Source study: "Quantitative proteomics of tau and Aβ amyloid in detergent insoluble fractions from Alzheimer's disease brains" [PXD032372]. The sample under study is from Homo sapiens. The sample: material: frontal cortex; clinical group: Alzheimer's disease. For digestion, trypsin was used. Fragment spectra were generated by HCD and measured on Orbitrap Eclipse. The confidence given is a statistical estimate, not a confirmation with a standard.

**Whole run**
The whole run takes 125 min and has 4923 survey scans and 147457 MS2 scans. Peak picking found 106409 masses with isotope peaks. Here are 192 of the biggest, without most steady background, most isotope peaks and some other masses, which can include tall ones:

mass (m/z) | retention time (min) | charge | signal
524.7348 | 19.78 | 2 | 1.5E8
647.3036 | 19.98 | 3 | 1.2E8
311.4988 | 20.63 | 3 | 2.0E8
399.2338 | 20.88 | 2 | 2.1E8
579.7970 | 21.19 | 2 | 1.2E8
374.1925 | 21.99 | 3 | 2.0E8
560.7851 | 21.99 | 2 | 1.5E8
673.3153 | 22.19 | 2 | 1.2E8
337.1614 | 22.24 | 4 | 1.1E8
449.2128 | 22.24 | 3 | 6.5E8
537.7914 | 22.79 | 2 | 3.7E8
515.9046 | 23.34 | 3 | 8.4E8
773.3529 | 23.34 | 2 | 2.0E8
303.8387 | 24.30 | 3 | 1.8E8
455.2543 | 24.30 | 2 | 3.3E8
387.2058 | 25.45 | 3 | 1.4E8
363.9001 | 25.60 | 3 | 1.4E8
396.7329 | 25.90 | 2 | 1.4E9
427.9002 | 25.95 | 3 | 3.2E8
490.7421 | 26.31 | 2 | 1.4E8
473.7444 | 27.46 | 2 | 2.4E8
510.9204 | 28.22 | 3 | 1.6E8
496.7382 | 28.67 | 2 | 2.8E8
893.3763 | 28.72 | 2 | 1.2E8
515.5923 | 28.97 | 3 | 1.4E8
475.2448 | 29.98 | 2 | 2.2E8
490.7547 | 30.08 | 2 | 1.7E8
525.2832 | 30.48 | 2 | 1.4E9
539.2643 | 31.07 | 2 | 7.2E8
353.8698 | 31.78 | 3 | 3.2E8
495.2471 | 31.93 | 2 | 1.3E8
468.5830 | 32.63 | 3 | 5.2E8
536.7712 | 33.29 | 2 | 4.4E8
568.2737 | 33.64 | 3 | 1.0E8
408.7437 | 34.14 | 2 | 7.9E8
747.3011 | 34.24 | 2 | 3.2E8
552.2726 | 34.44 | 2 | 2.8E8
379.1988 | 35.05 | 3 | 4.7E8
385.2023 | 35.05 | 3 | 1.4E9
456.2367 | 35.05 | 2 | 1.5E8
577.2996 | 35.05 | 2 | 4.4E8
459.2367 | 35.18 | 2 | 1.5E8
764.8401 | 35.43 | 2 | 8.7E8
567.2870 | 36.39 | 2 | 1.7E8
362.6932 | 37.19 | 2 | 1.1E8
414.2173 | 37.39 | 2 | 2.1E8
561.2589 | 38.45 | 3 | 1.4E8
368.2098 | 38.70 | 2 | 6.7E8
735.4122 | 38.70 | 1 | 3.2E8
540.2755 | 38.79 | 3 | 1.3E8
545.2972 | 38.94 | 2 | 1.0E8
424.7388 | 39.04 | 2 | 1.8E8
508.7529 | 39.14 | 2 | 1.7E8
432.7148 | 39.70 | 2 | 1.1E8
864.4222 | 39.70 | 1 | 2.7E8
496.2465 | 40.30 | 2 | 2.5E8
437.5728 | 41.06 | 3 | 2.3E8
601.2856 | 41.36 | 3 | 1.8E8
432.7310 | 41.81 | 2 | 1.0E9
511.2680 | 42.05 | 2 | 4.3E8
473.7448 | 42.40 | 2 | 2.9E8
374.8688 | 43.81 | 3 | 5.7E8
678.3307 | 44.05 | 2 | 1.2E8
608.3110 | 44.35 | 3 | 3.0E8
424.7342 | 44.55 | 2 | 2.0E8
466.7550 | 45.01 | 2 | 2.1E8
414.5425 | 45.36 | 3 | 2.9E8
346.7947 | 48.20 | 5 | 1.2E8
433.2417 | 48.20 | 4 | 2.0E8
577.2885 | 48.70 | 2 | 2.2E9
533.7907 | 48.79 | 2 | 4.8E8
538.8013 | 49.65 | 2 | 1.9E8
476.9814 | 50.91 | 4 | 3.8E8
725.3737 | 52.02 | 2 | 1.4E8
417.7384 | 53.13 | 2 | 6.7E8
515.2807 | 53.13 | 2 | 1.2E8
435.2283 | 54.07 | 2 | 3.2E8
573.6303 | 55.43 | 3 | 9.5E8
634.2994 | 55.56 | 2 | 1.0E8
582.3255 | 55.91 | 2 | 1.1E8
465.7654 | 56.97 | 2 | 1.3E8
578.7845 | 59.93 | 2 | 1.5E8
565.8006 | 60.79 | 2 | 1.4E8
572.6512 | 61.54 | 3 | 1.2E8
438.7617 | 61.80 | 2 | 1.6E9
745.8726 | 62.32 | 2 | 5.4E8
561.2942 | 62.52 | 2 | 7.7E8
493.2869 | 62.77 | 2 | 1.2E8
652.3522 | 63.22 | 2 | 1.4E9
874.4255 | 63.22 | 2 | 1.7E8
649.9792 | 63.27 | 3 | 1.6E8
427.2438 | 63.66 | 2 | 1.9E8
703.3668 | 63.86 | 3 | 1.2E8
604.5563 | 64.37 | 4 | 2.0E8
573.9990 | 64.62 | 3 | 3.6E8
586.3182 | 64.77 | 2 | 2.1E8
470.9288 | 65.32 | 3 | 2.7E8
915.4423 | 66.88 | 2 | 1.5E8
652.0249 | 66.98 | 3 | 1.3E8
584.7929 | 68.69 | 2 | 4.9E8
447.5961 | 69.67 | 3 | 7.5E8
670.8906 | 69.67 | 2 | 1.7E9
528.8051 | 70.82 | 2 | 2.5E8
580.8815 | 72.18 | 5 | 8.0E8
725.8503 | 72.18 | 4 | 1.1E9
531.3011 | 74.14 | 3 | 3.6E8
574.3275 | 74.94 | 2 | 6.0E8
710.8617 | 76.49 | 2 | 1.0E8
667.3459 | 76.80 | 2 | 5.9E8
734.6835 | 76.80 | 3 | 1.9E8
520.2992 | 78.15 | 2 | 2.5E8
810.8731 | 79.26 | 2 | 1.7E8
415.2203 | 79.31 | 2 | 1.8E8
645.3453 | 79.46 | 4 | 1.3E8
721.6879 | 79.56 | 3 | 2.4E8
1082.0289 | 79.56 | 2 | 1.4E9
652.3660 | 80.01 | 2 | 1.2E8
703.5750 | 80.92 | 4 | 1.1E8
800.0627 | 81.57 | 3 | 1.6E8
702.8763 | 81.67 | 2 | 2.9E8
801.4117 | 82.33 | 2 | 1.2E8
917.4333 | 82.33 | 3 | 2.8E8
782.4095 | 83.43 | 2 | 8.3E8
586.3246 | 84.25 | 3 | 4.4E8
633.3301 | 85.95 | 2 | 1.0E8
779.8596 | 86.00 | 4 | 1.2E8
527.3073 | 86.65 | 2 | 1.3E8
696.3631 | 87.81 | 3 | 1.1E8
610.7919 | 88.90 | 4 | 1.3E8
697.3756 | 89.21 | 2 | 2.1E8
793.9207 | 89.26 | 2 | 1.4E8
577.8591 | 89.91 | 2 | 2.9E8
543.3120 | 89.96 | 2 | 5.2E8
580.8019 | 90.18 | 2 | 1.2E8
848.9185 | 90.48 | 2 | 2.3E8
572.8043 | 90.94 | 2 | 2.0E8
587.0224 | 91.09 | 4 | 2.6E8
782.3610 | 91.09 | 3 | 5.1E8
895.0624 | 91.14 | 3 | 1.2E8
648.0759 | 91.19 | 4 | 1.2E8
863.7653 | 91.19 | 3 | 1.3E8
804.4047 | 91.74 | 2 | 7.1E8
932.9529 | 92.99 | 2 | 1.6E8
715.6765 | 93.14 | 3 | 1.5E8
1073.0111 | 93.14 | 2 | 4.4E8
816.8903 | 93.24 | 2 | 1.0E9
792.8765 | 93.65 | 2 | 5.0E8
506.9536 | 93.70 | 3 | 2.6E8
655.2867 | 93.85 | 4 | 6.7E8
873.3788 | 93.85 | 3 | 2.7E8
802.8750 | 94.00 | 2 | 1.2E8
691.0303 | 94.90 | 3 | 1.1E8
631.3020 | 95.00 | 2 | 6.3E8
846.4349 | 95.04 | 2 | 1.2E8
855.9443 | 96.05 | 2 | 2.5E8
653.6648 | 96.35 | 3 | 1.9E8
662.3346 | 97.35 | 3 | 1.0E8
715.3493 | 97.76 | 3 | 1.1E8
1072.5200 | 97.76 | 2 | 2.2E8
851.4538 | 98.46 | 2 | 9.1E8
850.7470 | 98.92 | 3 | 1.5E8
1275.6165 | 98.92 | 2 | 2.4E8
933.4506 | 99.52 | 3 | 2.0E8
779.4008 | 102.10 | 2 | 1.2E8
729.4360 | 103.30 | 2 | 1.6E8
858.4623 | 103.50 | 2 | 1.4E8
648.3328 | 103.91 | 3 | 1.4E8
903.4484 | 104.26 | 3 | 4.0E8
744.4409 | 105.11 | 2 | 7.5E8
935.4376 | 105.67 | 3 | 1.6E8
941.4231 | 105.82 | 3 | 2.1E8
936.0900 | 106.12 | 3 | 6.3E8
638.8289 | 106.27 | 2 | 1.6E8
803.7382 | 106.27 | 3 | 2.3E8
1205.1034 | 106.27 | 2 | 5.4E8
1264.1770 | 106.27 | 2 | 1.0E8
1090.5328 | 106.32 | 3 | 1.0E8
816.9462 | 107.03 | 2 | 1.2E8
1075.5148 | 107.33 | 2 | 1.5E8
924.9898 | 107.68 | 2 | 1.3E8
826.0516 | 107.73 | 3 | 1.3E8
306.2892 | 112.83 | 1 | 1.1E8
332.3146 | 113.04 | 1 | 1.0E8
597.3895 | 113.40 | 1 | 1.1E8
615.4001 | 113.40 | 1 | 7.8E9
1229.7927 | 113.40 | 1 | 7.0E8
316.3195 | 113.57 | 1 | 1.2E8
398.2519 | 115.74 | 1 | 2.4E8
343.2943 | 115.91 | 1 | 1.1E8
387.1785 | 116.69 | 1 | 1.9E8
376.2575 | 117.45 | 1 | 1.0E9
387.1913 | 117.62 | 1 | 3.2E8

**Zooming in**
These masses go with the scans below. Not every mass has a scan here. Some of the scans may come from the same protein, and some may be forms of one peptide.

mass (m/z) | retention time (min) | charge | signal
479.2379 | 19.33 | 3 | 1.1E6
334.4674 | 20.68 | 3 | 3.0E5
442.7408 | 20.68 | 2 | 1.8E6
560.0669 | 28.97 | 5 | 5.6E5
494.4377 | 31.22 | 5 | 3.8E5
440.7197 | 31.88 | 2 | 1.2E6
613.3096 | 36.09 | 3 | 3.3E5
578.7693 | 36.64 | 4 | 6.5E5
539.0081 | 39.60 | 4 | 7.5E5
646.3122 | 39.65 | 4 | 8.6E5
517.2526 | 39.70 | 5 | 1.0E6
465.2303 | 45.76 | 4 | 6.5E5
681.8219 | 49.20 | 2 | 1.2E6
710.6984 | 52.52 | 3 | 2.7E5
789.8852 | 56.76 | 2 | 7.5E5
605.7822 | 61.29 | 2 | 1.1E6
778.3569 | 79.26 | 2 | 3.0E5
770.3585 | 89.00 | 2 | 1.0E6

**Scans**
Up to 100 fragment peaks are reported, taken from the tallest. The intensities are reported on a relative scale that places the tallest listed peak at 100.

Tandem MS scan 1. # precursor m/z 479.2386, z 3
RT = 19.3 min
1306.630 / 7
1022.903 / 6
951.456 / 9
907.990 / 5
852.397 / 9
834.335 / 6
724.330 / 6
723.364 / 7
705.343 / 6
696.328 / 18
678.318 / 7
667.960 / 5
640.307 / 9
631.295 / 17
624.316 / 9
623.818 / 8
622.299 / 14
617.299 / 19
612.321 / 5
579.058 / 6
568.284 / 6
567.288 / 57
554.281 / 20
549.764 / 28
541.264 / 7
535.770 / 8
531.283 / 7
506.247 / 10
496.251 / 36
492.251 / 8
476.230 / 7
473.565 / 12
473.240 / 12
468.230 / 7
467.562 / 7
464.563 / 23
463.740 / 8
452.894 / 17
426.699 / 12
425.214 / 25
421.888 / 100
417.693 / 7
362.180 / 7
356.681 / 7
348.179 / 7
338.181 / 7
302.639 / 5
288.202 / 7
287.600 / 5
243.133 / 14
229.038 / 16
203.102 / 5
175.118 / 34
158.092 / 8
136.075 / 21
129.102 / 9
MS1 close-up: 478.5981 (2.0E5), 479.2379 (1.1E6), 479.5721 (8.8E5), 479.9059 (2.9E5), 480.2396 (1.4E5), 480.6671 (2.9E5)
Suggested sequence: GDRRPGTEAASYR
Match probability: 99%
Runners-up: none
Marked peaks: y1 = 175.118, y2 = 338.181, y3 = 425.214, y4 = 496.251, y5 = 567.288, y6 = 696.328, y9 = 951.456, y9^2+ = 476.230, y10^2+ = 554.281, y11^3+ = 421.888, b4^2+ = 243.133, b10^2+ = 506.247, b11^2+ = 549.764, b12^2+ = 631.295, y1-NH3 = 158.092, y6-H2O = 678.318, y11-NH3^2+ = 623.818, b4-NH3 = 468.230, b6-NH3 = 622.299, b7-NH3^2+ = 362.180, b8-NH3 = 852.397, b8-NH3^2+ = 426.699, parent-H2O^3+ = 473.240, parent-NH3^3+ = 473.565, imm(Y) = 136.075, y11-NH3^2+ isotope = 624.316

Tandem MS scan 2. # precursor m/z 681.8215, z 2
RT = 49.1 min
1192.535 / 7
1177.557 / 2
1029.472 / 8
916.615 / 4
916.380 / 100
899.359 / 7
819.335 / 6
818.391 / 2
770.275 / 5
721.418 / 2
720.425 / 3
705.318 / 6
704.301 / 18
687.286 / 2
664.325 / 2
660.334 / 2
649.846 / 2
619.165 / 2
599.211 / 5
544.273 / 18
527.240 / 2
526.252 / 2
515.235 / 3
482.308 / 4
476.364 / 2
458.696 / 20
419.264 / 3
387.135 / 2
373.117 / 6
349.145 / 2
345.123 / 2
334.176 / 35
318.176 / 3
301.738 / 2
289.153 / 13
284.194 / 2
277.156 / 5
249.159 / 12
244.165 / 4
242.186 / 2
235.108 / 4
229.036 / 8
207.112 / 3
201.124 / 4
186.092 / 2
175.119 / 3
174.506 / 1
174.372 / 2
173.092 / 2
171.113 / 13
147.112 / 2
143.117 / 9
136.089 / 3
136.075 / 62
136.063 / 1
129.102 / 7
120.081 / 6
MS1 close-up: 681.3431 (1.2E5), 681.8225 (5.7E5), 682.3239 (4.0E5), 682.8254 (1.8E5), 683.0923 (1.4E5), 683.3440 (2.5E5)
Suggested sequence: VAYLPDC(+57.02)PEGNK
Match probability: 99%
Runners-up: none
Marked peaks: y1 = 147.112, y3 = 318.176, y5 = 544.273, y6 = 704.301, y7 = 819.335, y8 = 916.380, y8^2+ = 458.696, y9 = 1029.472, y9^2+ = 515.235, y10 = 1192.535, b2 = 171.113, b3 = 334.176, y1-H2O = 129.102, y5-H2O = 526.252, y5-NH3 = 527.240, y6-NH3 = 687.286, y8-NH3 = 899.359, a2 = 143.117, int. AY-CO = 207.112, int. AY = 235.108, int. YL-CO = 249.159, int. YL = 277.156, int. PDC(+57.02) = 373.117, int. C(+57.02)PE = 387.135, int. PDC(+57.02)PE = 599.211, imm(Y) = 136.075

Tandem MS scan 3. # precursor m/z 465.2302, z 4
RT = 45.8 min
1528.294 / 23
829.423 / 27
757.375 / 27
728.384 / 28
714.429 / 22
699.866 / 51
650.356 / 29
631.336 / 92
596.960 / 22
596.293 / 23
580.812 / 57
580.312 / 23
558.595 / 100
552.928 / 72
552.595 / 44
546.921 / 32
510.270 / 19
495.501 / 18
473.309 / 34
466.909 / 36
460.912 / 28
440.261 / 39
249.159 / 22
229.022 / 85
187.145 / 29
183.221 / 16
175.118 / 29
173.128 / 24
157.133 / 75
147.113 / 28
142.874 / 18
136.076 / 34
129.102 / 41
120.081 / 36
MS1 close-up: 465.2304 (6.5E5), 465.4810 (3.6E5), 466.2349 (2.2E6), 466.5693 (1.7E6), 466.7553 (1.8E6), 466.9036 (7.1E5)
Suggested sequence: ALC(+57.02)DHTAARPDQLSFR
Match probability: 99%
Runners-up: none
Marked peaks: y1 = 175.118, y5 = 650.356, y10^2+ = 580.812, y11^2+ = 631.336, y12^2+ = 699.866, y12^3+ = 466.909, y13^2+ = 757.375, y14^3+ = 558.595, y15^3+ = 596.293, a2 = 157.133, imm(F) = 120.081

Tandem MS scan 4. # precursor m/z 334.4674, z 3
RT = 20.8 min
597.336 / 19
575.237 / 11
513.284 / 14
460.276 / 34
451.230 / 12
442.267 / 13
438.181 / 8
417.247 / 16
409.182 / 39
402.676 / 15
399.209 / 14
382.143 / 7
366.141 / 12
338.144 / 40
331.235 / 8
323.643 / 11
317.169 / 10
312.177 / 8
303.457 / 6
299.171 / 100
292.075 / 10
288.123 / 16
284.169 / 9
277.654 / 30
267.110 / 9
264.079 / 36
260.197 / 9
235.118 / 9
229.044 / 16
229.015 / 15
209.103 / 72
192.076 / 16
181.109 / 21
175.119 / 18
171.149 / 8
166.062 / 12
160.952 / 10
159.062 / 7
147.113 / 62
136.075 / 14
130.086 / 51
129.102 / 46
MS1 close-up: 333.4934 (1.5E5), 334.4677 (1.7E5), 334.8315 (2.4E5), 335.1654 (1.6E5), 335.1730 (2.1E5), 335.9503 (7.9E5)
Suggested sequence: unassigned

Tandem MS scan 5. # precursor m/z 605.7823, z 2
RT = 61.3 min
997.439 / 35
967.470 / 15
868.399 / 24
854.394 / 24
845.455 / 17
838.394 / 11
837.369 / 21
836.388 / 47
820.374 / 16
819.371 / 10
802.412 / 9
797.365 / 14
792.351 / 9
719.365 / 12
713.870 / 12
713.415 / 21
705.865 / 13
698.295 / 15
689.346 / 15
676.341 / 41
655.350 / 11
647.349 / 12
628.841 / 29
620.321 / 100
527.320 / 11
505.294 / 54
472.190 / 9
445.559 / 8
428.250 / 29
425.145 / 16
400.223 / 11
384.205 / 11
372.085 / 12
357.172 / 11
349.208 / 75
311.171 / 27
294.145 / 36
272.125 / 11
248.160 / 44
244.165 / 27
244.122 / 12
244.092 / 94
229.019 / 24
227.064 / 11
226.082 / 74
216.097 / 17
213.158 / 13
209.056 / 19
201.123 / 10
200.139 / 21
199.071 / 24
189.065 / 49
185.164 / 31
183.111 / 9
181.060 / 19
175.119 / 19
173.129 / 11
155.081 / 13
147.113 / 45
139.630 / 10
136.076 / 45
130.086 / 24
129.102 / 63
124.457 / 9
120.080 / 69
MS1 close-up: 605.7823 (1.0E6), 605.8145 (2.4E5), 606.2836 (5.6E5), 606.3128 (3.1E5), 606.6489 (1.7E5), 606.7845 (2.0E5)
Suggested sequence: DAGIRAC(+57.02)YER
Match probability: 30%
Runners-up: none
Marked peaks: y1 = 175.119, y5 = 698.295, y6 = 854.394, y7 = 967.470, b3 = 244.092, b4 = 357.172, y6-H2O = 836.388, y6-NH3 = 837.369, b3-H2O = 226.082, a3 = 216.097, imm(Y) = 136.076

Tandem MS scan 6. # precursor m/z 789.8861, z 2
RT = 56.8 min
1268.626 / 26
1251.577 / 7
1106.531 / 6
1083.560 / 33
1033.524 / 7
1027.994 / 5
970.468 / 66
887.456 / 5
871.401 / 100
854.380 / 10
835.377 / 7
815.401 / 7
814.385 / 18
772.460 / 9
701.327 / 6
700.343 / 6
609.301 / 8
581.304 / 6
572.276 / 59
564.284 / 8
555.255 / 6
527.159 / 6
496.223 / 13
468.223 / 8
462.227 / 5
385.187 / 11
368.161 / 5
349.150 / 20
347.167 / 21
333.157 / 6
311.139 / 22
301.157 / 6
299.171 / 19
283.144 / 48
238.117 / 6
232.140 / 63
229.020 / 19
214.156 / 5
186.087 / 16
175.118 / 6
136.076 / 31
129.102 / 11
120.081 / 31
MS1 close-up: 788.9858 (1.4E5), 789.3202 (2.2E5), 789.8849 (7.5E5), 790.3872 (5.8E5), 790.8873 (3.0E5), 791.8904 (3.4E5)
Suggested sequence: FYGQLVGNQPQN(+0.98)GR
Match probability: 99%
Runners-up: none
Marked peaks: y1 = 175.118, y2 = 232.140, y3 = 347.167, y5 = 572.276, y6 = 700.343, y7 = 814.385, y8 = 871.401, y9 = 970.468, y10 = 1083.560, y12 = 1268.626, b2 = 311.139, b3 = 368.161, b4 = 496.223, b5 = 609.301, y5-NH3 = 555.255, y8-NH3 = 854.380, a2 = 283.144, a4 = 468.223, a5 = 581.304, int. GQ = 186.087, int. GQL = 299.171, int. YGQ = 349.150, imm(F) = 120.081, imm(Y) = 136.076

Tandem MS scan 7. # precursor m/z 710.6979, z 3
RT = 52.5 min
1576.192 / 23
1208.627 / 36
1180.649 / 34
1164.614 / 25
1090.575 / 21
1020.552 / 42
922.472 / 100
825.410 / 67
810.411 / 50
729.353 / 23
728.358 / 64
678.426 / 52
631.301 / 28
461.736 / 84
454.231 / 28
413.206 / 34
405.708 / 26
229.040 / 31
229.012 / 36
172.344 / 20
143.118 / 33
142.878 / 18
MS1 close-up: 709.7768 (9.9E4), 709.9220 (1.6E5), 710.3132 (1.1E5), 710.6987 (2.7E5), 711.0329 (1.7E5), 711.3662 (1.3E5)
Suggested sequence: RPELQEGPLSTPPPPGDTGGK
Match probability: 90%
Runners-up: none
Marked peaks: y7 = 631.301, y8 = 728.358, y9 = 825.410, y9^2+ = 413.206, y10 = 922.472, y10^2+ = 461.736, b7 = 810.411, b7^2+ = 405.708, b8^2+ = 454.231, b9 = 1020.552, b11 = 1208.627

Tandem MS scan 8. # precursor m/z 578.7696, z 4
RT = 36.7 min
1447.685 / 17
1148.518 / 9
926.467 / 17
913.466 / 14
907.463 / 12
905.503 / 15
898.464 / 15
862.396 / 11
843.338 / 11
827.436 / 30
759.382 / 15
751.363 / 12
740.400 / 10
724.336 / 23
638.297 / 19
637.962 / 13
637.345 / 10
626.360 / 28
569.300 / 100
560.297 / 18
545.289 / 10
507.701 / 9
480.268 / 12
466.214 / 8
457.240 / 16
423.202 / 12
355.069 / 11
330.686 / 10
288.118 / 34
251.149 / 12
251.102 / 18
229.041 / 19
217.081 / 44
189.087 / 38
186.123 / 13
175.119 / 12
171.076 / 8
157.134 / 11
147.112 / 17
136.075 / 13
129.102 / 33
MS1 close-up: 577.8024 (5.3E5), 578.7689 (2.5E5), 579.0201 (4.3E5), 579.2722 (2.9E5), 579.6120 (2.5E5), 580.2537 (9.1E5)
Suggested sequence: SEALPEHTPYC(+57.02)EASNPRPEK
Match probability: 90%
Runners-up: none
Marked peaks: y1 = 147.112, y5 = 626.360, y6 = 740.400, y7 = 827.436, y8 = 898.464, y12^2+ = 724.336, y16^3+ = 637.962, b2 = 217.081, b3 = 288.118, y1-H2O = 129.102, a2 = 189.087, imm(Y) = 136.075, y16^3+ isotope = 638.297

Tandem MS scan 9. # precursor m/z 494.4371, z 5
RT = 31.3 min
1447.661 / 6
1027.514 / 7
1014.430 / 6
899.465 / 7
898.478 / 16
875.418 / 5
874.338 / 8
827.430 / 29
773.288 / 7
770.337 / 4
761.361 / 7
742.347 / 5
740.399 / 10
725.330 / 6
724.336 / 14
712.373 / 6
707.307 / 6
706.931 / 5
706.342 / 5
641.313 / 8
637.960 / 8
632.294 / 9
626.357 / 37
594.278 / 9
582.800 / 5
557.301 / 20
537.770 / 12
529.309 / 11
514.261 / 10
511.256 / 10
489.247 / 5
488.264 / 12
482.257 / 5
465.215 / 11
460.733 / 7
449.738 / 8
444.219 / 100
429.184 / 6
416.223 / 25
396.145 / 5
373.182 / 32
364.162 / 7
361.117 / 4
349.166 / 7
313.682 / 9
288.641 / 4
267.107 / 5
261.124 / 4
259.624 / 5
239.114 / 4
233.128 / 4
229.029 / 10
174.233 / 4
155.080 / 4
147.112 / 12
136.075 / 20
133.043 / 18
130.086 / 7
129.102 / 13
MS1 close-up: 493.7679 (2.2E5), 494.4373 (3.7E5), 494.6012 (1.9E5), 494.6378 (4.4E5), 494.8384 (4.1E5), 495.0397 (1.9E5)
Relative to scan 8, the neutral mass is about 156.10 Da heavier. Shared peaks include scan 8's y1, y5, y6, y7, y8, y12^2+ and y16^3+. Shifted by that mass: that scan's b2 to 373.182 (b3 here), b3 to 444.219 (b4 here).
Suggested sequence: RSEALPEHTPYC(+57.02)EASNPRPEK
Match probability: 99%
Runners-up: none
Marked peaks: y1 = 147.112, y4 = 529.309, y5 = 626.357, y5^2+ = 313.682, y6 = 740.399, y7 = 827.430, y8 = 898.478, y8^2+ = 449.738, y9 = 1027.514, y9^2+ = 514.261, y10^2+ = 594.278, y12 = 1447.661, y12^2+ = 724.336, y16^3+ = 637.960, y19^3+ = 742.347, b3 = 373.182, b4 = 444.219, b5 = 557.301, b8^2+ = 460.733, b9^2+ = 511.256, b11^2+ = 641.313, y1-H2O = 129.102, y1-NH3 = 130.086, a4 = 416.223, int. PY-CO = 233.128, int. HT = 239.114, int. PY = 261.124, int. EH = 267.107, int. C(+57.02)EA = 361.117, int. PEH = 364.162, imm(C(cam)) = 133.043, imm(Y) = 136.075

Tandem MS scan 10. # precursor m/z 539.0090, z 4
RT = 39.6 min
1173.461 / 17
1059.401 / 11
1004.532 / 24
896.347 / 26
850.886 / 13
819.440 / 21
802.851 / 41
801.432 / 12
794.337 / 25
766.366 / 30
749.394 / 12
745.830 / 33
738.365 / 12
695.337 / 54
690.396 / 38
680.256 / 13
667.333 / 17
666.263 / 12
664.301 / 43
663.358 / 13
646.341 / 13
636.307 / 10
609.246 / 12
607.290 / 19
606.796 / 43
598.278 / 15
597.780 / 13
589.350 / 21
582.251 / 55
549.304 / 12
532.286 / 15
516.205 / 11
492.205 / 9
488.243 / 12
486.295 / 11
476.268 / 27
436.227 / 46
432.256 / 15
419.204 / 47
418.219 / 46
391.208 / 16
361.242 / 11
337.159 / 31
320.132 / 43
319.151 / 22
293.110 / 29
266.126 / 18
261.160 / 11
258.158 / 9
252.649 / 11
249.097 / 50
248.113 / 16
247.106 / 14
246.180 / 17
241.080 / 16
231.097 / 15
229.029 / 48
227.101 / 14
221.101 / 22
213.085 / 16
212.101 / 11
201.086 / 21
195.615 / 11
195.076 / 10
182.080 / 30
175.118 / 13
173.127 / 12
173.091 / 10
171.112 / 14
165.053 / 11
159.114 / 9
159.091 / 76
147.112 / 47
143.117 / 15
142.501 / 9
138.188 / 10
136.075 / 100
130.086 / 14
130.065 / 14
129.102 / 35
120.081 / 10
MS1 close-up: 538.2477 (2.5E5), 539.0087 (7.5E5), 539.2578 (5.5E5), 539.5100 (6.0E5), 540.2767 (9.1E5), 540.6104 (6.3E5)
Suggested sequence: QHAVINYDQDRDEHWVK
Match probability: 99%
Runners-up: none
Marked peaks: y1 = 147.112, y2 = 246.180, y3 = 432.256, y9^2+ = 606.796, y10^2+ = 664.301, y11^2+ = 745.830, y12^2+ = 802.851, b2 = 266.126, b3 = 337.159, b4 = 436.227, b5 = 549.304, b6 = 663.358, y1-H2O = 129.102, y1-NH3 = 130.086, y9-H2O^2+ = 597.780, y9-NH3^2+ = 598.278, y12-NH3^2+ = 794.337, y13-NH3^2+ = 850.886, b2-H2O = 248.113, b2-NH3 = 249.097, b3-H2O = 319.151, b3-NH3 = 320.132, b4-H2O = 418.219, b4-NH3 = 419.204, b5-NH3 = 532.286, int. AV-CO = 143.117, int. AV = 171.112, int. DRDE = 516.205, imm(Y) = 136.075, imm(W) = 159.091

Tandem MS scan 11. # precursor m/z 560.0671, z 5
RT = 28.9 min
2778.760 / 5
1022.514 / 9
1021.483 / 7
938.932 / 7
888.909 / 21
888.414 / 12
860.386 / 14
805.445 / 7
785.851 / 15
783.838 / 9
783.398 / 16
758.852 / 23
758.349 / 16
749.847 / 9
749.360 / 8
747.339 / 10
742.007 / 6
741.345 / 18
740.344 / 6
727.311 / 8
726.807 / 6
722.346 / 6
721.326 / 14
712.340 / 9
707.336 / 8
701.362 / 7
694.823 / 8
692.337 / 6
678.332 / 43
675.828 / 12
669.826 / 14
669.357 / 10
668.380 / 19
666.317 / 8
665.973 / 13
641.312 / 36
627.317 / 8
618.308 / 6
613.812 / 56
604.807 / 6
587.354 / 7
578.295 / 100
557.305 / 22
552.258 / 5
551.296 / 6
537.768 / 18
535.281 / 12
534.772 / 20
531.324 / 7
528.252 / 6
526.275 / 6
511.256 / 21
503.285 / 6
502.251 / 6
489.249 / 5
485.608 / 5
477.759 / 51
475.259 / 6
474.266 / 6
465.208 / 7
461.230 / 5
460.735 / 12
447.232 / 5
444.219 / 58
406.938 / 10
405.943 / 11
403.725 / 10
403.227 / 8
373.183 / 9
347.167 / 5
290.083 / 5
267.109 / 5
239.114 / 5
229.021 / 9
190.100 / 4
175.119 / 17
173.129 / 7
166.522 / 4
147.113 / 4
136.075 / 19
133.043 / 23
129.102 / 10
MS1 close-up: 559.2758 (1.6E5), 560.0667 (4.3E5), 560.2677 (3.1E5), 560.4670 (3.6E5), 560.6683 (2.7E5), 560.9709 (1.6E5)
Relative to scan 9, the neutral mass is about 328.15 Da heavier. Shared peaks include that scan's b3, b4, b5, b8^2+, b9^2+ and b11^2+. Shifted by that mass, divided by the ion's charge: scan 9's y1 to 475.259 (y4 here), y5^2+ to 477.759 (y8^2+ here), y8^2+ to 613.812 (y11^2+ here), y9^2+ to 678.332 (y12^2+ here), y10^2+ to 758.349 (y13^2+ here).
Suggested sequence: RSEALPEHTPYC(+57.02)EASNPRPEKGDR
Match probability: 99%
Runners-up: none
Marked peaks: y1 = 175.119, y3 = 347.167, y4 = 475.259, y6 = 701.362, y8^2+ = 477.759, y9^2+ = 534.772, y10^2+ = 578.295, y11^2+ = 613.812, y12^2+ = 678.332, y13^2+ = 758.349, y15^2+ = 888.414, y16^2+ = 938.932, y19^3+ = 747.339, b3 = 373.183, b4 = 444.219, b5 = 557.305, b7 = 783.398, b8^2+ = 460.735, b9^2+ = 511.256, b11^2+ = 641.312, b12^2+ = 721.326, b13^2+ = 785.851, y9-NH3^2+ = 526.275, y11-H2O^2+ = 604.807, y12-NH3^2+ = 669.826, y13-H2O^2+ = 749.360, y13-NH3^2+ = 749.847, b9-H2O^2+ = 502.251, int. HT = 239.114, int. EH = 267.109, int. PEHT = 465.208, imm(C(cam)) = 133.043, imm(Y) = 136.075, y13^2+ isotope = 758.852, y15^2+ isotope = 888.909

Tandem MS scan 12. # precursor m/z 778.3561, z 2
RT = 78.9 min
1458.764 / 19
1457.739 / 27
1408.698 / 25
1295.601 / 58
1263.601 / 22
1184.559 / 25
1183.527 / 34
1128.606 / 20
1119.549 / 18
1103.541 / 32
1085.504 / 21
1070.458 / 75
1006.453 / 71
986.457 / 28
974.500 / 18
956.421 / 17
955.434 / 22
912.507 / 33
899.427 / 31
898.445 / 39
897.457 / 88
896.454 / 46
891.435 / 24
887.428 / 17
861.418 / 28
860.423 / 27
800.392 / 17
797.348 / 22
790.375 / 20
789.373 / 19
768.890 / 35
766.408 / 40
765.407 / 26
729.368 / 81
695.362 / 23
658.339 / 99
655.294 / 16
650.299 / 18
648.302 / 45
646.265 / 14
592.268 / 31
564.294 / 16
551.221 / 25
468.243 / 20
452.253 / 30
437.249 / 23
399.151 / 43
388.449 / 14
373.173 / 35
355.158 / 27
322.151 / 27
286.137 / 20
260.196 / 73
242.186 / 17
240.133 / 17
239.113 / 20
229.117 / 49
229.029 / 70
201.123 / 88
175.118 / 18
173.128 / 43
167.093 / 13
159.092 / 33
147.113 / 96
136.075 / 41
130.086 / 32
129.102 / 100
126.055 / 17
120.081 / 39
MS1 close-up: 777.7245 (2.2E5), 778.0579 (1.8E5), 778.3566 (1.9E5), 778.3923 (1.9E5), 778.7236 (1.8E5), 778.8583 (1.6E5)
Suggested sequence: DLGSLN(+0.98)GTFVNDM(+15.99)R
Match probability: 95%
Runners-up: none
Marked peaks: y1 = 175.118, y2 = 322.151, y4 = 551.221, y5 = 650.299, y6 = 797.348, y8 = 955.434, y9 = 1070.458, y10 = 1183.527, y10^2+ = 592.268, b2 = 229.117, b3 = 286.137, b4 = 373.173, b11 = 1119.549, y9-CH4SO = 1006.453, y12-H2O^2+ = 655.294, b4-H2O = 355.158, b5-H2O = 468.243, a2 = 201.123, imm(F) = 120.081

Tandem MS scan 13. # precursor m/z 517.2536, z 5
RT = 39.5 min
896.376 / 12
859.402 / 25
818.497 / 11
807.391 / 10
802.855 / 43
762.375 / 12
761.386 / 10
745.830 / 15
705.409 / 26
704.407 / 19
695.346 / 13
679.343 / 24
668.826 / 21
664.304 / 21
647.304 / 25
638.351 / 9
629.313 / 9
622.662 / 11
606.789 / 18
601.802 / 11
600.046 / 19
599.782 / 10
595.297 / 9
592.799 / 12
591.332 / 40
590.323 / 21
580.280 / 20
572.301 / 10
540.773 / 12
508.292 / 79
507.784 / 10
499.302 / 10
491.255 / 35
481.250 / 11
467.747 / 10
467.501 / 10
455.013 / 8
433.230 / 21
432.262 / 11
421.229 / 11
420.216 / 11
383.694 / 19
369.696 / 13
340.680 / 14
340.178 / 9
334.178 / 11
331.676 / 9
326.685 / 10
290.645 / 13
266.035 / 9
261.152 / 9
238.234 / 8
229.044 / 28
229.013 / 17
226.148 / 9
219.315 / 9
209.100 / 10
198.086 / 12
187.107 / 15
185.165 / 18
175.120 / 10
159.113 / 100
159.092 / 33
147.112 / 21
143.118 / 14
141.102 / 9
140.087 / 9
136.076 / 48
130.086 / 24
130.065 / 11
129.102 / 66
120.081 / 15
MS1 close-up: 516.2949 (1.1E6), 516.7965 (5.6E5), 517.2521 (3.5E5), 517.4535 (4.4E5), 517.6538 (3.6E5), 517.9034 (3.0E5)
Relative to scan 10, the neutral mass is about 429.22 Da heavier. The peaks in common include that scan's y1, y3, y9^2+, y10^2+, y11^2+ and y12^2+. Shifted by that mass: that scan's b2 to 695.346 (b6 here).
Suggested sequence: SVDKQHAVINYDQDRDEHWVK
Match probability: 99%
Runners-up: none
Marked peaks: y1 = 147.112, y3 = 432.262, y9^2+ = 606.789, y10^2+ = 664.304, y11^2+ = 745.830, y12^2+ = 802.855, y13^2+ = 859.402, b2 = 187.107, b6 = 695.346, b7^2+ = 383.694, b8^2+ = 433.230, b14^2+ = 807.391, y1-H2O = 129.102, y1-NH3 = 130.086, y5-H2O^2+ = 340.680, b9-NH3^2+ = 481.250, a2 = 159.113, imm(Y) = 136.076, imm(W) = 159.092

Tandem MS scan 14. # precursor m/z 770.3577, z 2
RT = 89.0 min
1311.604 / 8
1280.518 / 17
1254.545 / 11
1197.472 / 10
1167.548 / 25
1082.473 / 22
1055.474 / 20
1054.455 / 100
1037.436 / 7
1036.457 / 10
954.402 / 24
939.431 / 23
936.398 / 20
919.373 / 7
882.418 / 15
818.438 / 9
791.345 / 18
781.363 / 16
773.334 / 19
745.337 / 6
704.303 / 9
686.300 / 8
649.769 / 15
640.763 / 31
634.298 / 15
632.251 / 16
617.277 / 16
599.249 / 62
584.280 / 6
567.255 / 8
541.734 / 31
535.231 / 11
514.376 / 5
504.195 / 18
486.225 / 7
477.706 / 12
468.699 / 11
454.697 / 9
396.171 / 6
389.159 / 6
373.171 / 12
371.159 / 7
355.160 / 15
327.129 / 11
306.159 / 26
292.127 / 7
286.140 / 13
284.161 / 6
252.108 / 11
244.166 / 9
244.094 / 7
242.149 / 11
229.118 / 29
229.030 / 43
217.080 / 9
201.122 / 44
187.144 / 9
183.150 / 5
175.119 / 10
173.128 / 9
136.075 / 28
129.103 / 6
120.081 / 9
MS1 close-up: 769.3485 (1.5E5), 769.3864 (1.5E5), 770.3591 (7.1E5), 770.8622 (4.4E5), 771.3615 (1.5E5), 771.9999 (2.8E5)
Compared with scan 12, the neutral mass is about 16.00 Da lighter. The peaks in common include that scan's b2, b3, b4 and y1. Moved by the same mass: that scan's y2 to 306.159, y4 to 535.231, y5 to 634.298, y6 to 781.363, y8 to 939.431.
Suggested sequence: DLGSLN(+0.98)GTFVNDMR
Match probability: 99%
Runners-up: none
Marked peaks: y1 = 175.119, y2 = 306.159, y4 = 535.231, y5 = 634.298, y6 = 781.363, y7 = 882.418, y8 = 939.431, y9 = 1054.455, y10 = 1167.548, y10^2+ = 584.280, y12 = 1311.604, b2 = 229.118, b3 = 286.140, b4 = 373.171, y5-NH3 = 617.277, y9-H2O = 1036.457, y9-NH3 = 1037.436, b4-H2O = 355.160, a2 = 201.122, imm(F) = 120.081

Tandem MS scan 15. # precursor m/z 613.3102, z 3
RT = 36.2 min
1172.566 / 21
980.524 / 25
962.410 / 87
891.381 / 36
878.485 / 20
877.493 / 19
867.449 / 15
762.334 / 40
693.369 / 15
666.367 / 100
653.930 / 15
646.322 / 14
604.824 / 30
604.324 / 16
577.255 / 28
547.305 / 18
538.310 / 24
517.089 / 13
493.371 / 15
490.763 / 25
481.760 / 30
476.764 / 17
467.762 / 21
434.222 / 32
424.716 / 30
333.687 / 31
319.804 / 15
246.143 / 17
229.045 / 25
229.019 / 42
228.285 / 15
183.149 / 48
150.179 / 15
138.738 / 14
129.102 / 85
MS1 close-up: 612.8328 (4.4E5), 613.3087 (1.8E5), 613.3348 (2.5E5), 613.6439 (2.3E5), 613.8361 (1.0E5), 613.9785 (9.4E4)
Suggested sequence: NRPGLQPIAEGQSEEGR
Match probability: 90%
Runners-up: none
Marked peaks: y5 = 577.255, y7 = 762.334, y8 = 891.381, y9 = 962.410, y11 = 1172.566, b5 = 538.310, b6 = 666.367, b6^2+ = 333.687

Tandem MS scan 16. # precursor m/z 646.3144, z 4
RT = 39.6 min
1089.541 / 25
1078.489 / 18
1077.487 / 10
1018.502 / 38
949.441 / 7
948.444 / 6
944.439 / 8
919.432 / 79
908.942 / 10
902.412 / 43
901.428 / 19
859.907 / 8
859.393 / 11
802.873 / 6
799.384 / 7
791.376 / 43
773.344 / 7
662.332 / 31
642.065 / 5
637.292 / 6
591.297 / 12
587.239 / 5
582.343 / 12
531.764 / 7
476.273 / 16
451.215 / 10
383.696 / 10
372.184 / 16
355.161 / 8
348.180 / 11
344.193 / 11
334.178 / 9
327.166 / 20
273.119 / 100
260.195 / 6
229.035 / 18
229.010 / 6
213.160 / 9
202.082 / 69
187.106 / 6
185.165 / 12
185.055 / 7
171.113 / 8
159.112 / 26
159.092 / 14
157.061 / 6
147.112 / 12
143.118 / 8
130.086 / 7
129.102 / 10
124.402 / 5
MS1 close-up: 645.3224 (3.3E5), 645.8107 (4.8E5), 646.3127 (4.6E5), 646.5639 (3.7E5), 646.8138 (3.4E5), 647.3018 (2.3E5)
Same neutral mass as scan 13, at another charge and at about the same time. The peaks in common include that scan's b2, b7^2+, y1, y12^2+ and y13^2+.
Suggested sequence: SVDKQHAVINYDQDRDEHWVK
Match probability: 90%
Runners-up: none
Marked peaks: y1 = 147.112, y12^2+ = 802.873, y13^2+ = 859.393, y14^2+ = 908.942, y15^2+ = 944.439, y19^3+ = 799.384, b2 = 187.106, b6^2+ = 348.180, b7^2+ = 383.696, y1-H2O = 129.102, y1-NH3 = 130.086, a2 = 159.112, parent-NH3^4+ = 642.065, imm(W) = 159.092

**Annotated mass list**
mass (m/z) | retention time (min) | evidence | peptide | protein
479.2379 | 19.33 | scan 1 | GDRRPGTEAASYR | CEP170B
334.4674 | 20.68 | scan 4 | not assigned | -
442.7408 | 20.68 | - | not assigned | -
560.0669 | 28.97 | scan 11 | RSEALPEHTPYC(+57.02)EASNPRPEKGDR | CEP170B
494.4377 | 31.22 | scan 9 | RSEALPEHTPYC(+57.02)EASNPRPEK | CEP170B
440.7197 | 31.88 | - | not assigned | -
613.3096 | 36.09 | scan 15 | NRPGLQPIAEGQSEEGR | RUSC1
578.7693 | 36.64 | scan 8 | SEALPEHTPYC(+57.02)EASNPRPEK | CEP170B
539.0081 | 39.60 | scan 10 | QHAVINYDQDRDEHWVK | CEP170B
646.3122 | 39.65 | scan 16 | SVDKQHAVINYDQDRDEHWVK | CEP170B
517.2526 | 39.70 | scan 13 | SVDKQHAVINYDQDRDEHWVK | CEP170B
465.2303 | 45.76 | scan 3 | ALC(+57.02)DHTAARPDQLSFR | RUSC1
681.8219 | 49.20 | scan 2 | VAYLPDC(+57.02)PEGNK | DTX3
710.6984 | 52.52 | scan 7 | RPELQEGPLSTPPPPGDTGGK | RUSC1
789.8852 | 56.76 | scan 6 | FYGQLVGNQPQN(+0.98)GR | DTX3
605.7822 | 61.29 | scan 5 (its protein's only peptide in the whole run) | DAGIRAC(+57.02)YER (only a guess) | GNA15, if the peptide is right (rests on one peptide)
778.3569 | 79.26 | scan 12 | DLGSLN(+0.98)GTFVNDM(+15.99)R | CEP170B
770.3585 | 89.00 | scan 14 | DLGSLN(+0.98)GTFVNDMR | CEP170B

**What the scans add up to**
- Scans 1, 8, 9, 10, 11, 12, 13, 14 and 16: 7 peptides of Centrosomal protein of 170 kDa protein B (CEP170B, Q9Y4F5). These scans cover residues 38-72 and 130-163 of its 1589 residues.
- Scans 2 and 6: 2 peptides of Probable E3 ubiquitin-protein ligase DTX3 (DTX3, Q8N9I9). These scans cover residues 205-218 and 266-277 of its 347 residues.
- Scans 3, 7 and 15: 3 peptides of AP-4 complex accessory subunit RUSC1 (RUSC1, Q9BVN2). These scans cover residues 29-49, 413-429 and 851-866 of its 902 residues.